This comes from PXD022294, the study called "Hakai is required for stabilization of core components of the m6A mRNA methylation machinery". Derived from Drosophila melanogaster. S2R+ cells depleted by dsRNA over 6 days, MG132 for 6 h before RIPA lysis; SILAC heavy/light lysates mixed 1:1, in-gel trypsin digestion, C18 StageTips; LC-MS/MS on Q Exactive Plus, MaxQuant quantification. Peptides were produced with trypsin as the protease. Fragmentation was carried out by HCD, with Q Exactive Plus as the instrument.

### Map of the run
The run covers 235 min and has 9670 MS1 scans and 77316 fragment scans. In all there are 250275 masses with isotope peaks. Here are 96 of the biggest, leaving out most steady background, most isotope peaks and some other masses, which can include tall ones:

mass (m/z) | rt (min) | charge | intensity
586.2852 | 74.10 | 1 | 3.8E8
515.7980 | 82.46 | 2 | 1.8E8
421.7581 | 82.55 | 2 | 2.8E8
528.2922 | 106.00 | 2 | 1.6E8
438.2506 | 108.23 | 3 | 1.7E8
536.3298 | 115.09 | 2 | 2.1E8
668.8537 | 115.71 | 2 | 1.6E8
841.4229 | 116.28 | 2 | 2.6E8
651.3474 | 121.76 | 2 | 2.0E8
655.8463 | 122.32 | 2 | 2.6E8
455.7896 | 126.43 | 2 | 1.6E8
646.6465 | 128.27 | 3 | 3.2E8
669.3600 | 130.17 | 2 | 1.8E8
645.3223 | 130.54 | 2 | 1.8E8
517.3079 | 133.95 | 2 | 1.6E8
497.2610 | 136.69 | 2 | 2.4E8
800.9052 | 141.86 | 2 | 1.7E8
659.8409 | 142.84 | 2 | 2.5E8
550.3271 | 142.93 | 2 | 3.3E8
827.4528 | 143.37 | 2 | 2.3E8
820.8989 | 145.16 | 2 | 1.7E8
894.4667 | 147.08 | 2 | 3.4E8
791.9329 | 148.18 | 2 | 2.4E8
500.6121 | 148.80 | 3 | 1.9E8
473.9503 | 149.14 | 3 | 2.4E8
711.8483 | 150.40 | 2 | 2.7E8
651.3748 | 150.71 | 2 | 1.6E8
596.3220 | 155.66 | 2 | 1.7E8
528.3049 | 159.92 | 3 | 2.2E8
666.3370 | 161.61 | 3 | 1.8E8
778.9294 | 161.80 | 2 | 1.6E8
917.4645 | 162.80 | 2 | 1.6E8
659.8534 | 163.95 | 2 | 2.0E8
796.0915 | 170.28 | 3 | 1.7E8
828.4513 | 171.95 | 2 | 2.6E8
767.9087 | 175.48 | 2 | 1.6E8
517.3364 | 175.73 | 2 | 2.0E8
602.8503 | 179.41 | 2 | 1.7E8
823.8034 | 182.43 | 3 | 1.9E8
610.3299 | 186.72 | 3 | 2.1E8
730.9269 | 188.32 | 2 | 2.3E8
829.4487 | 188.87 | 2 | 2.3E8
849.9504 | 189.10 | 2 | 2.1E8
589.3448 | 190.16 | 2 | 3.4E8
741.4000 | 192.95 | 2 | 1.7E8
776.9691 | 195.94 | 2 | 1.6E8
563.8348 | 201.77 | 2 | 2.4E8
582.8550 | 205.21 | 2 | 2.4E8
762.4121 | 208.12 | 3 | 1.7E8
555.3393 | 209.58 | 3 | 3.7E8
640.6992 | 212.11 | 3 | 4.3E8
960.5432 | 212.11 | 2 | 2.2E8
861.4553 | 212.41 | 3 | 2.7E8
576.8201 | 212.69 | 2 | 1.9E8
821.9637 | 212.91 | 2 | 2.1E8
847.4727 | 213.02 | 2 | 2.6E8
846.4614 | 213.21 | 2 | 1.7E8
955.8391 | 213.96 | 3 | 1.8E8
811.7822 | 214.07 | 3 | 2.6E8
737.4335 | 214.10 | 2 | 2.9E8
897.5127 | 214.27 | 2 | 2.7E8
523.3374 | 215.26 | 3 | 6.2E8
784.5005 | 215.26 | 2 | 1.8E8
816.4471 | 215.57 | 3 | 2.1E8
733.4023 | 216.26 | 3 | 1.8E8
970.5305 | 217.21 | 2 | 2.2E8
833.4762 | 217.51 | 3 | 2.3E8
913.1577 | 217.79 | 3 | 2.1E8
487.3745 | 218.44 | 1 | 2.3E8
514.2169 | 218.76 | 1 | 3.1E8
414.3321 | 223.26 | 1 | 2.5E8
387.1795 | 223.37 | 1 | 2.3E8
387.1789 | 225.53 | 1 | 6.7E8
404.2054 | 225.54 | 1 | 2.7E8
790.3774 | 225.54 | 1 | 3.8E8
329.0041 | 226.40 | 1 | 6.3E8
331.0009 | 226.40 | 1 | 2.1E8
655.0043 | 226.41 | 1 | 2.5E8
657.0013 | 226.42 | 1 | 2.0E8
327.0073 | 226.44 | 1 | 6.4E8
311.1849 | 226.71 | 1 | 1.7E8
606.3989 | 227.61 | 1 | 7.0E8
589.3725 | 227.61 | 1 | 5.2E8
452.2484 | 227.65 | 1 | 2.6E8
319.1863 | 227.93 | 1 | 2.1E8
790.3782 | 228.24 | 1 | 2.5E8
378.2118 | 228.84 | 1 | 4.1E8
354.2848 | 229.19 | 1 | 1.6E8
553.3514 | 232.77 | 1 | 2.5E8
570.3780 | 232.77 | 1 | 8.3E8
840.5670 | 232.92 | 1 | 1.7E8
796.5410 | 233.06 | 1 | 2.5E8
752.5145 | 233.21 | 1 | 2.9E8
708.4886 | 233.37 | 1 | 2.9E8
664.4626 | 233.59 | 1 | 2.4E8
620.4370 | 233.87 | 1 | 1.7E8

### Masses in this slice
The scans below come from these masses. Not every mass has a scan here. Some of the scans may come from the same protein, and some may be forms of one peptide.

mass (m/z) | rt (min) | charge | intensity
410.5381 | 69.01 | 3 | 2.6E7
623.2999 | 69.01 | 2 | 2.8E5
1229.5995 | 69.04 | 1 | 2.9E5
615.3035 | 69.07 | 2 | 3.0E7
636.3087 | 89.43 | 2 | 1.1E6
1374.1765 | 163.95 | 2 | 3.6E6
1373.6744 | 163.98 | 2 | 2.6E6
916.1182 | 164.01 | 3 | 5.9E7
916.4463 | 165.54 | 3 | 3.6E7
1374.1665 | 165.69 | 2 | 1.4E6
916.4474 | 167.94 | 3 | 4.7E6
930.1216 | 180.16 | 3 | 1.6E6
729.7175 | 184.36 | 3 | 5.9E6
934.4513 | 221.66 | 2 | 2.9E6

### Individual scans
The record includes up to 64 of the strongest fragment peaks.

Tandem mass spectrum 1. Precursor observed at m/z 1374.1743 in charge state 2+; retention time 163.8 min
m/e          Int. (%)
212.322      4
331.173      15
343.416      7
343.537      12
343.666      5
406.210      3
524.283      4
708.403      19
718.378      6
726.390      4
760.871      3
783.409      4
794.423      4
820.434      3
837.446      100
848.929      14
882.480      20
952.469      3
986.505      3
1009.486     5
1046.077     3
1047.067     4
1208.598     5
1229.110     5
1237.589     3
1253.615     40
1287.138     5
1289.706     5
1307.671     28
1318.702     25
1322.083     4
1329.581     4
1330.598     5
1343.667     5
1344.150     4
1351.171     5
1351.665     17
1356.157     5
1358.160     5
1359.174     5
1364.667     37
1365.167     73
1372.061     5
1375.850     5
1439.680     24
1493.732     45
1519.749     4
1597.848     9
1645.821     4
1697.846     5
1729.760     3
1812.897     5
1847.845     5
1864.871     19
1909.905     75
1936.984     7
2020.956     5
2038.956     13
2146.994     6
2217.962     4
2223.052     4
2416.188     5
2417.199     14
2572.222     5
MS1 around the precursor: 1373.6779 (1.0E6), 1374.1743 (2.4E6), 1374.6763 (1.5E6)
Rank 1: SSRPALNGVPAQEGEPFGDEALTFTR with an M+1 precursor (prob. 0.99)
Assignments: 837.446 is y7, 1909.905 is b19, 1365.167 is precursor-NH3^2+, 1493.732 is b15, 1253.615 is y11, 1307.671 is b13, 1439.680 is y13, 882.480 is b9, 708.403 is y6, 1864.871 is y17, 331.173 is b3, 2417.199 is y23 M+1, 2038.956 is b20, 2416.188 is y23, 1009.486 is y9, 2572.222 is b25, 2020.956 is y19, 1208.598 is y23^2+, 1847.845 is y17-NH3, 524.283 is y4, 726.390 is b7, 783.409 is b8, 2223.052 is b22, 406.210 is y3-NH3, 952.469 is y8

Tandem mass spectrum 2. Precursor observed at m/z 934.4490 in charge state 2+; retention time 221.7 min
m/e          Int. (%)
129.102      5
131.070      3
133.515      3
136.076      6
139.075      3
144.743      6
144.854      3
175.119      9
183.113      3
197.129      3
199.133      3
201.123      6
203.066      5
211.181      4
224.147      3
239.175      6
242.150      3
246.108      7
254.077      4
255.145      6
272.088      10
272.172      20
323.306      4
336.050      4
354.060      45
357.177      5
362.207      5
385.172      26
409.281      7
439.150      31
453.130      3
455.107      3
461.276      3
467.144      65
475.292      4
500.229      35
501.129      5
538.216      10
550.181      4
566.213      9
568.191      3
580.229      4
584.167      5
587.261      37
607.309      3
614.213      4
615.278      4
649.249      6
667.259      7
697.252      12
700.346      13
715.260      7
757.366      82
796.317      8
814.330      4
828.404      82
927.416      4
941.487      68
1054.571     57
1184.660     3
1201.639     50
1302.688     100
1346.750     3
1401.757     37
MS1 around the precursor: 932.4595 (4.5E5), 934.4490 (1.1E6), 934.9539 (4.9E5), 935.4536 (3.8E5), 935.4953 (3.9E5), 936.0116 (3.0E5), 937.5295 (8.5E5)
Rank 1: DSC[Trioxidation]LVTFLLAGISC[Nethylmaleimide]PR (prob. 0.90)
Assignments: 1302.688 is y11, 757.366 is y6, 828.404 is y7, 941.487 is y8, 467.144 is b4, 1054.571 is y9, 1201.639 is y10, 354.060 is b3, 587.261 is y4, 1401.757 is y12, 500.229 is y3, 439.150 is a4, 272.172 is y2, 700.346 is y5, 538.216 is a5, 566.213 is b5, 175.119 is y1, 796.317 is b7-H2O, 667.259 is b6, 201.123 is int(VT), 649.249 is b6-H2O, 255.145 is y2-NH3, 203.066 is b2, 362.207 is int(TFL), 927.416 is b8, 475.292 is int(TFLL), 814.330 is b7, 336.050 is b3-H2O, 242.150 is int(LAG), 461.276 is int(LVTF), 183.113 is int(VT-H2O)

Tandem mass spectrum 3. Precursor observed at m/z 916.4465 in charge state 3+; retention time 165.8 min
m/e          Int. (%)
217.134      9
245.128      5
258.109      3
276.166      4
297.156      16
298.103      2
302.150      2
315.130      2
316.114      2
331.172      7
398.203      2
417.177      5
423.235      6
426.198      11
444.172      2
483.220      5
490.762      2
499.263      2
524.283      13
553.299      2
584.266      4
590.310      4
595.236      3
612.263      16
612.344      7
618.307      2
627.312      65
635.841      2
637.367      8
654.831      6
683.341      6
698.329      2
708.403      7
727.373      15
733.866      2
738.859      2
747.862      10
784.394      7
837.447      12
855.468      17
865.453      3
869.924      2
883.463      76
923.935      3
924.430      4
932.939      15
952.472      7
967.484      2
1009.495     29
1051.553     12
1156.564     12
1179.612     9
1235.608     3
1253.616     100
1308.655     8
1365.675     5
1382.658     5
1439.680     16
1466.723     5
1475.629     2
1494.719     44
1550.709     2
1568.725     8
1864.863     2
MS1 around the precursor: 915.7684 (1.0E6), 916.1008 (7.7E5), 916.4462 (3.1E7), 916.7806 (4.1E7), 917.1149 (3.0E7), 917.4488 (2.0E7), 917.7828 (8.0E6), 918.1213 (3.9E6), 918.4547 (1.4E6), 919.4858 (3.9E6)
Rank 1: SSRPALN[Deamidated]GVPAQEGEPFGDEALTFTR (prob. 0.99)
Assignments: 1253.616 is y11, 883.463 is b9, 627.312 is y11^2+, 1494.719 is b15, 1009.495 is y9, 855.468 is a9, 1439.680 is y13, 297.156 is int(PAQ), 612.263 is int(PAQEGE), 727.373 is b7, 932.939 is y17^2+, 524.283 is y4, 1051.553 is b11, 837.447 is y7, 1156.564 is y10, 426.198 is int(PAQE), 747.862 is b15^2+, 217.134 is int(PF-CO), 1179.612 is b12, 1568.725 is y14, 1308.655 is b13, 637.367 is y5, 612.344 is b6, 952.472 is y8, 708.403 is y6, 784.394 is b8, 331.172 is b3, 654.831 is b13^2+, 423.235 is y3, 683.341 is b14^2+, 417.177 is int(PFGD), 1365.675 is b14, 245.128 is int(PF), 483.220 is int(PAQEG), 1382.658 is y12, 1466.723 is a15, 590.310 is b12^2+, 276.166 is y2, 924.430 is y17-NH3^2+, 258.109 is int(QE), 923.935 is y17-H2O^2+, 865.453 is b9-H2O, 1235.608 is y11-H2O, 618.307 is y11-H2O^2+, 298.103 is int(EGE-H2O), 1864.863 is y17, 315.130 is int(QEG), 553.299 is int(PALN[Deamidated]GV), 869.924 is b17^2+, 738.859 is b15-H2O^2+, 316.114 is int(EGE), 490.762 is b10^2+, 444.172 is int(QEGE), 1550.709 is y14-H2O, 499.263 is b5, 302.150 is int(PFG)

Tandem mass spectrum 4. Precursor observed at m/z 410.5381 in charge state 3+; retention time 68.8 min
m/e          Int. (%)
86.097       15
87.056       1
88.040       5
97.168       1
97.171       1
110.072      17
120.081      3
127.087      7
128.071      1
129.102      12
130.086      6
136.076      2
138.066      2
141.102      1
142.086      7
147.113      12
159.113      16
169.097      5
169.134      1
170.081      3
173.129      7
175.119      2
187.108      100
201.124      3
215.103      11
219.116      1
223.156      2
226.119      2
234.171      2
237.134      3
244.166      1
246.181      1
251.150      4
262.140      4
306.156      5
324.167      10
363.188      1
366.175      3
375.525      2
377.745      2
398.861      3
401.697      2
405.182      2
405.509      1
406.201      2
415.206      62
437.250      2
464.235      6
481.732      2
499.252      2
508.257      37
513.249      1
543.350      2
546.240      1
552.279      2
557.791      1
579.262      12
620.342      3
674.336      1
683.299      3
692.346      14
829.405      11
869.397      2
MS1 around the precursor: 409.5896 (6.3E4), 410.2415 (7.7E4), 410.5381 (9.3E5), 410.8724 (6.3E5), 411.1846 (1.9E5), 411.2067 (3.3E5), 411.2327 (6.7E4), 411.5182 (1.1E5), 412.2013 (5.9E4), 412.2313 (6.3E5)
Rank 1: DVSVHIDTTDK (prob. 0.99)
Assignments: 187.108 is a2, 415.206 is y7^2+, 508.257 is y9^2+, 110.072 is imm H, 86.097 is imm L/I, 692.346 is y6, 147.113 is y1, 129.102 is y1-H2O, 579.262 is y5, 829.405 is y7, 215.103 is b2, 324.167 is int(SVH), 464.235 is y4, 130.086 is y1-NH3, 88.040 is a1, 306.156 is int(SVH-H2O), 251.150 is int(HI), 262.140 is y2, 237.134 is int(VH), 366.175 is int(HID), 437.250 is int(SVHI), 223.156 is int(HI-CO), 406.201 is y7-H2O^2+, 499.252 is y9-H2O^2+, 363.188 is y3, 557.791 is y10^2+, 674.336 is y6-H2O

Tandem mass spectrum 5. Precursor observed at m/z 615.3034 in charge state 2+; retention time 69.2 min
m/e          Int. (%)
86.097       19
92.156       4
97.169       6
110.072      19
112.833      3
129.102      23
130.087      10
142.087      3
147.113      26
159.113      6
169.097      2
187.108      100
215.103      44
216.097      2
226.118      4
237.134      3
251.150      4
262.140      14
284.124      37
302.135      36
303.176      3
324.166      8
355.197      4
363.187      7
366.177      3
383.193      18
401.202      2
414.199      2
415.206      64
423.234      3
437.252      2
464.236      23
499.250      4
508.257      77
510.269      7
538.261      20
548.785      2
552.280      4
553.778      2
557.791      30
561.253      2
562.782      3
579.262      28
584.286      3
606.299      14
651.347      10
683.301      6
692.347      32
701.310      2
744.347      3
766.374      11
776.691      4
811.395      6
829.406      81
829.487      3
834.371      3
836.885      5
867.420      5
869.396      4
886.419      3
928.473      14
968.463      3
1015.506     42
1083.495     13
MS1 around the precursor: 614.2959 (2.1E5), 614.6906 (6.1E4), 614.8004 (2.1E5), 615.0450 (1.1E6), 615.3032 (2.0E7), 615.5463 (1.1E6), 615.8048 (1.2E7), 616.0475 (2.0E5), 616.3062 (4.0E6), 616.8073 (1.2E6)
The same neutral mass as scan 4, in a different charge state and at about the same time. Shared peaks include scan 4's y3, y4, y5, y6, y7, y7^2+, y9^2+ and y10^2+.
Rank 1: DVSVHIDTTDK (prob. 0.99)
Assignments: 187.108 is a2, 829.406 is y7, 508.257 is y9^2+, 415.206 is y7^2+, 215.103 is b2, 1015.506 is y9, 284.124 is b3-H2O, 302.135 is b3, 692.347 is y6, 557.791 is y10^2+, 579.262 is y5, 147.113 is y1, 129.102 is y1-H2O, 464.236 is y4, 538.261 is b5, 110.072 is imm H, 86.097 is imm L/I, 383.193 is b4-H2O, 262.140 is y2, 928.473 is y8, 606.299 is precursor-H2O^2+, 1083.495 is b10, 766.374 is b7, 651.347 is b6, 130.087 is y1-NH3, 324.166 is int(SVH), 363.187 is y3, 510.269 is a5, 811.395 is y7-H2O, 867.420 is b8, 499.250 is y9-H2O^2+, 251.150 is int(HI), 366.177 is int(HID), 968.463 is b9, 423.234 is int(VSVH), 237.134 is int(VH), 401.202 is b4, 548.785 is y10-H2O^2+, 437.252 is int(SVHI), 561.253 is y5-H2O

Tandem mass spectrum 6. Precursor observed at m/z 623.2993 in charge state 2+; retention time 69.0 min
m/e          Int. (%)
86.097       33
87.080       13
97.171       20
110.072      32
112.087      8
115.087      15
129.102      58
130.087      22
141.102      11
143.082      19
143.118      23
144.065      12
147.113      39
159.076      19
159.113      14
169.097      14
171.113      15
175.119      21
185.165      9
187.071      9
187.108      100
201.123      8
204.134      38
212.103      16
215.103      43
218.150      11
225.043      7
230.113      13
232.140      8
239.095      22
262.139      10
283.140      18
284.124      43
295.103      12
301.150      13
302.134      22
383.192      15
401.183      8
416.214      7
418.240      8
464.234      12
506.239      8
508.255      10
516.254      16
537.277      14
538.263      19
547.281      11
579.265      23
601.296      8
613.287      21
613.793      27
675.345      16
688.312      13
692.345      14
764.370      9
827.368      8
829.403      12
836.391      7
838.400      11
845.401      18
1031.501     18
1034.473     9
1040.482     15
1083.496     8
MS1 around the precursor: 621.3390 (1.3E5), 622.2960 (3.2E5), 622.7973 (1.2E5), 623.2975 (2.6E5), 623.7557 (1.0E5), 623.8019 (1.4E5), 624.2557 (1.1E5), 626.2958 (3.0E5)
Against scan 4, this peptide measures about 15.99 Da heavier. The peaks in common include scan 4's b2, y1, y2, y4, y5 and y6. Shifted by that mass, divided by the ion's charge: that scan's y7 to 845.401, y9^2+ to 516.254.
Rank 1: DVSVH[Oxidation]IDTTDK (prob. 0.75) or something unlisted (prob. 0.25)
Assignments: 187.108 is a2, 129.102 is y1-H2O, 215.103 is b2, 284.124 is b3-H2O, 147.113 is y1, 86.097 is imm L/I, 110.072 is imm H, 579.265 is y5, 302.134 is b3, 130.087 is y1-NH3, 845.401 is y7, 1031.501 is y9, 516.254 is y9^2+, 383.192 is b4-H2O, 692.345 is y6, 464.234 is y4, 262.139 is y2

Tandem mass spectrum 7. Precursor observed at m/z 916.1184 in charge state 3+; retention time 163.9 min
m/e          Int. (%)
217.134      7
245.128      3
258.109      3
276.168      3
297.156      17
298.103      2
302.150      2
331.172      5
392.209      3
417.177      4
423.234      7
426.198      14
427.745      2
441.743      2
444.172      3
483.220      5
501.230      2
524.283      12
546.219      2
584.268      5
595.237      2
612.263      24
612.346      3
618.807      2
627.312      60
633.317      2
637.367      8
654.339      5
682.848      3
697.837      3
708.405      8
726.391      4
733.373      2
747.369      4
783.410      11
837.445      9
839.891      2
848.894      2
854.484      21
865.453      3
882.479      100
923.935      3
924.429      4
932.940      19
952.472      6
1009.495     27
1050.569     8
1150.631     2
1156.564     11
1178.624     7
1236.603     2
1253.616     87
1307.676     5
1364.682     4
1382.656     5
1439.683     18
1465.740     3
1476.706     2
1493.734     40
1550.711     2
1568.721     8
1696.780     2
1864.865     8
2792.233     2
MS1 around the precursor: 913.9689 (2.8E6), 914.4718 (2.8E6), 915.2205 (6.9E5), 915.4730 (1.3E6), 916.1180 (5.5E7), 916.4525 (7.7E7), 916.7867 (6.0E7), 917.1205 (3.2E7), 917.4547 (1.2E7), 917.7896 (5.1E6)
Against scan 3, the neutral mass is about 0.98 Da lighter. The peaks in common include that scan's y10, y11, y11^2+, y12, y13, y14, y17 and y17^2+. Shifted by that mass: scan 3's b7 to 726.391, b8 to 783.410, b9 to 882.479, b11 to 1050.569, b12 to 1178.624.
Rank 1: SSRPALNGVPAQEGEPFGDEALTFTR (prob. 0.99)
Assignments: 882.479 is b9, 1253.616 is y11, 627.312 is y11^2+, 1493.734 is b15, 1009.495 is y9, 612.263 is int(PAQEGE), 854.484 is a9, 932.940 is y17^2+, 1439.683 is y13, 297.156 is int(PAQ), 426.198 is int(PAQE), 524.283 is y4, 783.410 is b8, 1156.564 is y10, 837.445 is y7, 1568.721 is y14, 1050.569 is b11, 708.405 is y6, 637.367 is y5, 1864.865 is y17, 1178.624 is b12, 217.134 is int(PF-CO), 423.234 is y3, 952.472 is y8, 654.339 is b13^2+, 331.172 is b3, 1382.656 is y12, 483.220 is int(PAQEG), 1307.676 is b13, 924.429 is y17-NH3^2+, 747.369 is b15^2+, 1364.682 is b14, 417.177 is int(PFGD), 726.391 is b7, 923.935 is y17-H2O^2+, 276.168 is y2, 392.209 is b8^2+, 612.346 is b6, 444.172 is int(QEGE), 258.109 is int(QE), 245.128 is int(PF), 1465.740 is a15, 682.848 is b14^2+, 865.453 is b9-NH3, 441.743 is b9^2+, 839.891 is y15-H2O^2+, 1476.706 is b15-NH3, 848.894 is y15^2+, 1550.711 is y14-H2O, 1150.631 is a12, 546.219 is int(PFGDE), 1696.780 is y15, 302.150 is int(PFG)

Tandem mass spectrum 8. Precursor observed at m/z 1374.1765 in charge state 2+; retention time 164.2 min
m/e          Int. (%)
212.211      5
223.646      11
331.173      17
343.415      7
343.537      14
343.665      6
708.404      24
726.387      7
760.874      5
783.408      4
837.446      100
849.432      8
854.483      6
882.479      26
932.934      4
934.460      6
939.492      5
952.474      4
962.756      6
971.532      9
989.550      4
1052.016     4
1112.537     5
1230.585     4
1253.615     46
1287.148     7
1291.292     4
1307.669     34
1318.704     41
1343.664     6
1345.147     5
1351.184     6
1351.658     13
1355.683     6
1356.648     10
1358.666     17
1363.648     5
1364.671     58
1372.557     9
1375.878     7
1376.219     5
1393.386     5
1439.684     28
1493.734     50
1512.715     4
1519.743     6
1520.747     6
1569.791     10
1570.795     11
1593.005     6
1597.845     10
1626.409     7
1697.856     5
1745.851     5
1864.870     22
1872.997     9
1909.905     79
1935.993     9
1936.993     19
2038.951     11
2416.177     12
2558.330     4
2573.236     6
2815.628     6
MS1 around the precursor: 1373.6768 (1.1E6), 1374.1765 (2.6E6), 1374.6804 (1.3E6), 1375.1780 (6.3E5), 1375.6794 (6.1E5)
Rank 1: SSRPALNGVPAQEGEPFGDEALTFTR with an M+1 precursor (prob. 0.90)
Assignments: 837.446 is y7, 1909.905 is b19, 1493.734 is b15, 1253.615 is y11, 1307.669 is b13, 1439.684 is y13, 882.479 is b9, 708.404 is y6, 1864.870 is y17, 331.173 is b3, 2416.177 is y23, 2038.951 is b20, 726.387 is b7, 934.460 is y8-H2O, 854.483 is a9, 952.474 is y8, 932.934 is y17^2+, 783.408 is b8

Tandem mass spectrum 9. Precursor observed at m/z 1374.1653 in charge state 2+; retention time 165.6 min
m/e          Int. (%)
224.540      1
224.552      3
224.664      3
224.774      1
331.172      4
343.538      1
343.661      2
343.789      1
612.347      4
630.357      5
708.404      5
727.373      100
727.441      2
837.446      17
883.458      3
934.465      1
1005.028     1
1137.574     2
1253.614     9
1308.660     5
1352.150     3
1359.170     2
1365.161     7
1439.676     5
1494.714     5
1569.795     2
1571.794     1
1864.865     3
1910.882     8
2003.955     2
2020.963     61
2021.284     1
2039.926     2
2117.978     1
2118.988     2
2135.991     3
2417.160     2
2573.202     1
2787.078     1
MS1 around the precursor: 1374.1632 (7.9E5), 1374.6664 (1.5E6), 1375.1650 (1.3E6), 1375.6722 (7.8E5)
Same neutral mass as scan 3, at another charge and at about the same time. The peaks in common include scan 3's b9, b13, b15, y6, y7, y11, y13 and y17.
Rank 1: SSRPALN[Deamidated]GVPAQEGEPFGDEALTFTR (prob. 0.90)
Assignments: 727.373 is b7, 2020.963 is y19, 837.446 is y7, 1253.614 is y11, 1910.882 is b19, 1365.161 is precursor-H2O^2+, 1494.714 is b15, 1439.676 is y13, 1308.660 is b13, 708.404 is y6, 331.172 is b3, 612.347 is b6, 2135.991 is y20, 1864.865 is y17, 883.458 is b9, 2417.160 is y23, 2118.988 is y20-NH3, 2039.926 is b20, 2003.955 is y19-NH3, 934.465 is y8-H2O, 2573.202 is b25, 2117.978 is y20-H2O

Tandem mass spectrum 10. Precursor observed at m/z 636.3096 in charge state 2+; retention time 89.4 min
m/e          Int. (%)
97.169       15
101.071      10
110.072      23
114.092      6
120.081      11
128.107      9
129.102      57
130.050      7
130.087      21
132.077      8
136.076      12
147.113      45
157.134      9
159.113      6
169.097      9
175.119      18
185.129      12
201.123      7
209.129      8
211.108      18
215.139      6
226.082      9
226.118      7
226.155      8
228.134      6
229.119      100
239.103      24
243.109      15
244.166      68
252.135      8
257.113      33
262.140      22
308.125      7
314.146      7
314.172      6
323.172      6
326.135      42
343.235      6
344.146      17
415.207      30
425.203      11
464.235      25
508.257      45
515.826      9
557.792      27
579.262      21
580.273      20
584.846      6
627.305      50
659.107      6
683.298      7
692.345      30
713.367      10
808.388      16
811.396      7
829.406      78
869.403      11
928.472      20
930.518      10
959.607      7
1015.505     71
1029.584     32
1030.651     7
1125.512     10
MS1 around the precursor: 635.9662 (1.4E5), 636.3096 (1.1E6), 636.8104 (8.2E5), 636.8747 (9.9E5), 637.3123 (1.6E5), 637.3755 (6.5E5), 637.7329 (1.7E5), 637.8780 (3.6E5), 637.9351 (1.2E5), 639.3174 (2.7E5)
Relative to scan 4, this peptide measures about 42.01 Da heavier. The peaks in common include that scan's y2, y4, y5, y6, y7, y7^2+, y9^2+ and y10^2+. Shifted by that mass: that scan's b2 to 257.113.
Rank 1: [Acetyl]-DVSVHIDTTDK (prob. 0.85) or something unlisted (prob. 0.15)
Assignments: 229.119 is a2, 829.406 is y7, 1015.505 is y9, 129.102 is y1-H2O, 627.305 is precursor-H2O^2+, 508.257 is y9^2+, 147.113 is y1, 326.135 is b3-H2O, 257.113 is b2, 692.345 is y6, 415.207 is y7^2+, 557.792 is y10^2+, 464.235 is y4, 239.103 is b2-H2O, 110.072 is imm H, 262.140 is y2, 579.262 is y5, 130.087 is y1-NH3, 928.472 is y8, 580.273 is b5, 344.146 is b3, 808.388 is b7, 425.203 is b4-H2O, 1125.512 is b10, 811.396 is y7-H2O, 130.050 is a1

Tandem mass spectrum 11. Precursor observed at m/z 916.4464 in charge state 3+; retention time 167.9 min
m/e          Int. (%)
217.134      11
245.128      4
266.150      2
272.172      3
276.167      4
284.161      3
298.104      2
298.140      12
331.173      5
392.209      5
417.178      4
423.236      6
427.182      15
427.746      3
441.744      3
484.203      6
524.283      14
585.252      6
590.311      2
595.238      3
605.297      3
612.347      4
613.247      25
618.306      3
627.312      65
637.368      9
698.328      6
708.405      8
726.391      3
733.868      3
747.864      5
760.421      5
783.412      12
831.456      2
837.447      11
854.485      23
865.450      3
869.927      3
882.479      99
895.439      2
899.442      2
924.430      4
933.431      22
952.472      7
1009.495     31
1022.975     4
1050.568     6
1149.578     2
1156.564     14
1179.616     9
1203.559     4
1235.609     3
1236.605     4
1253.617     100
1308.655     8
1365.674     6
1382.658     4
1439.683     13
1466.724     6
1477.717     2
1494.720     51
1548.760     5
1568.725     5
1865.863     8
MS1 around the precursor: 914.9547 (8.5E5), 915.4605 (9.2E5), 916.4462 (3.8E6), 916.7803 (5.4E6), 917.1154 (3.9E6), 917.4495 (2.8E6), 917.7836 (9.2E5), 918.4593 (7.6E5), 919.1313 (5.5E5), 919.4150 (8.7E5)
The same precursor as scan 3, but 2 min later. A modification may sit on another residue here, which would move the fragments between the two sites. Recurring here: that scan's y8, y9, y10, y11, y11^2+, y12, y13 and y14.
Rank 1: SSRPALNGVPAQ[Deamidated]EGEPFGDEALTFTR (prob. 0.99)
Assignments: 1253.617 is y11, 882.479 is b9, 627.312 is y11^2+, 1494.720 is b15, 1009.495 is y9, 613.247 is int(PAQ[Deamidated]EGE), 854.485 is a9, 933.431 is y17^2+, 427.182 is int(PAQ[Deamidated]E), 524.283 is y4, 1156.564 is y10, 1439.683 is y13, 298.140 is int(PAQ[Deamidated]), 783.412 is b8, 217.134 is int(PF-CO), 837.447 is y7, 1179.616 is b12, 637.368 is y5, 708.405 is y6, 1865.863 is y17, 1308.655 is b13, 952.472 is y8, 1050.568 is b11, 1365.674 is b14, 484.203 is int(PAQ[Deamidated]EG), 423.236 is y3, 1466.724 is a15, 392.209 is b8^2+, 747.864 is b15^2+, 1568.725 is y14, 331.173 is b3, 924.430 is y17-H2O^2+, 417.178 is int(PFGD), 245.128 is int(PF), 276.167 is y2, 1382.658 is y12, 612.347 is b6, 441.744 is b9^2+, 865.450 is b9-NH3, 726.391 is b7, 618.306 is y11-H2O^2+, 869.927 is b17^2+, 1235.609 is y11-H2O, 590.311 is b12^2+

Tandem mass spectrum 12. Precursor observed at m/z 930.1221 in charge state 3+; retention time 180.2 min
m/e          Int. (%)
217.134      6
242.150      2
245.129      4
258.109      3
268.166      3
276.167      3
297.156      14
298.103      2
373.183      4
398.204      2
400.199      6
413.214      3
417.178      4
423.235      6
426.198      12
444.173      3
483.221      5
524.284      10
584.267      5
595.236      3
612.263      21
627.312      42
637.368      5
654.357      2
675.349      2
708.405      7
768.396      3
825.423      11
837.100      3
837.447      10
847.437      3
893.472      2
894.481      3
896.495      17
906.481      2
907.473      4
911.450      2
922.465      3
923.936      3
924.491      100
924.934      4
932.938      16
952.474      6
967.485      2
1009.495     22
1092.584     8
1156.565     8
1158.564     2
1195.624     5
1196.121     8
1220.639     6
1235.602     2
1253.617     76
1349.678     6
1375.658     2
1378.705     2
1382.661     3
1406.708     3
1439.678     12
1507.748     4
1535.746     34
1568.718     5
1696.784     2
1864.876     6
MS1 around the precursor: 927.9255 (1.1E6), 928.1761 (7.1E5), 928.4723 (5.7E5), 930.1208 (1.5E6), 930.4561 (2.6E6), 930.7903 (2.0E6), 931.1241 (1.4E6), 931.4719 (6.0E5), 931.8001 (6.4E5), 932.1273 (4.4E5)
Compared with scan 7, the neutral mass is about 42.01 Da heavier. Shared peaks include that scan's y11, y11^2+, y12, y13, y14, y15, y17 and y17^2+. Moved by the same mass, divided by the ion's charge: that scan's b3 to 373.183, b6 to 654.357, b7 to 768.396, b8 to 825.423, b8^2+ to 413.214.
Rank 1: [Acetyl]-SSRPALNGVPAQEGEPFGDEALTFTR (prob. 0.80) or something unlisted (prob. 0.20)
Assignments: 924.491 is b9, 1253.617 is y11, 627.312 is y11^2+, 1535.746 is b15, 1009.495 is y9, 612.263 is int(PAQEGE), 896.495 is a9, 932.938 is y17^2+, 297.156 is int(PAQ), 426.198 is int(PAQE), 1439.678 is y13, 825.423 is b8, 524.284 is y4, 837.447 is y7, 1156.565 is y10, 1092.584 is b11, 708.405 is y6, 217.134 is int(PF-CO), 1349.678 is b13, 1864.876 is y17, 1220.639 is b12, 952.474 is y8, 423.235 is y3, 1568.718 is y14, 483.221 is int(PAQEG), 637.368 is y5, 245.129 is int(PF), 417.178 is int(PFGD), 373.183 is b3, 1507.748 is a15, 258.109 is int(QE), 413.214 is b8^2+, 276.167 is y2, 268.166 is int(VPA), 1382.661 is y12, 444.173 is int(QEGE), 768.396 is b7, 1406.708 is b14, 923.936 is y17-H2O^2+, 1235.602 is y11-H2O, 1378.705 is a14, 906.481 is b9-H2O, 654.357 is b6, 1696.784 is y15, 675.349 is b13^2+

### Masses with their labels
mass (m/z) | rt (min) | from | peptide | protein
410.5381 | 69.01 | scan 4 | DVSVHIDTTDK | Tudor-SN
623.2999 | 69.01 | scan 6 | DVSVH[Oxidation]IDTTDK (uncertain) | Tudor-SN, if the peptide is right
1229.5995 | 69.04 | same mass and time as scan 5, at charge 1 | DVSVHIDTTDK | Tudor-SN
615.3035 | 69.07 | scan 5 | DVSVHIDTTDK | Tudor-SN
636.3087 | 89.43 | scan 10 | [Acetyl]-DVSVHIDTTDK | Tudor-SN
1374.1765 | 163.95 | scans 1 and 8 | SSRPALNGVPAQEGEPFGDEALTFTR with an M+1 precursor | Tudor-SN
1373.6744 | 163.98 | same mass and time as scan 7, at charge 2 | SSRPALNGVPAQEGEPFGDEALTFTR | Tudor-SN
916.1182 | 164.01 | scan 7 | SSRPALNGVPAQEGEPFGDEALTFTR | Tudor-SN
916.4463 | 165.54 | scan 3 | SSRPALN[Deamidated]GVPAQEGEPFGDEALTFTR | Tudor-SN
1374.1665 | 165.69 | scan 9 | SSRPALN[Deamidated]GVPAQEGEPFGDEALTFTR | Tudor-SN
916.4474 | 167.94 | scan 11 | SSRPALNGVPAQ[Deamidated]EGEPFGDEALTFTR | Tudor-SN
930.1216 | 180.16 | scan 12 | [Acetyl]-SSRPALNGVPAQEGEPFGDEALTFTR (uncertain) | Tudor-SN, if the peptide is right
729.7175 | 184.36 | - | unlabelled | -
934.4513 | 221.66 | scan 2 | DSC[Trioxidation]LVTFLLAGISC[Nethylmaleimide]PR | Tudor-SN

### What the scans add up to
- Scans 1, 2, 3, 4, 5, 7, 8, 9, 10 and 11: 3 peptides of Staphylococcal nuclease domain-containing protein 1 (Tudor-SN, Q9W0S7). These scans cover residues 557-598 and 605-615 of its 926 residues. Scans 6 and 12 may belong here too.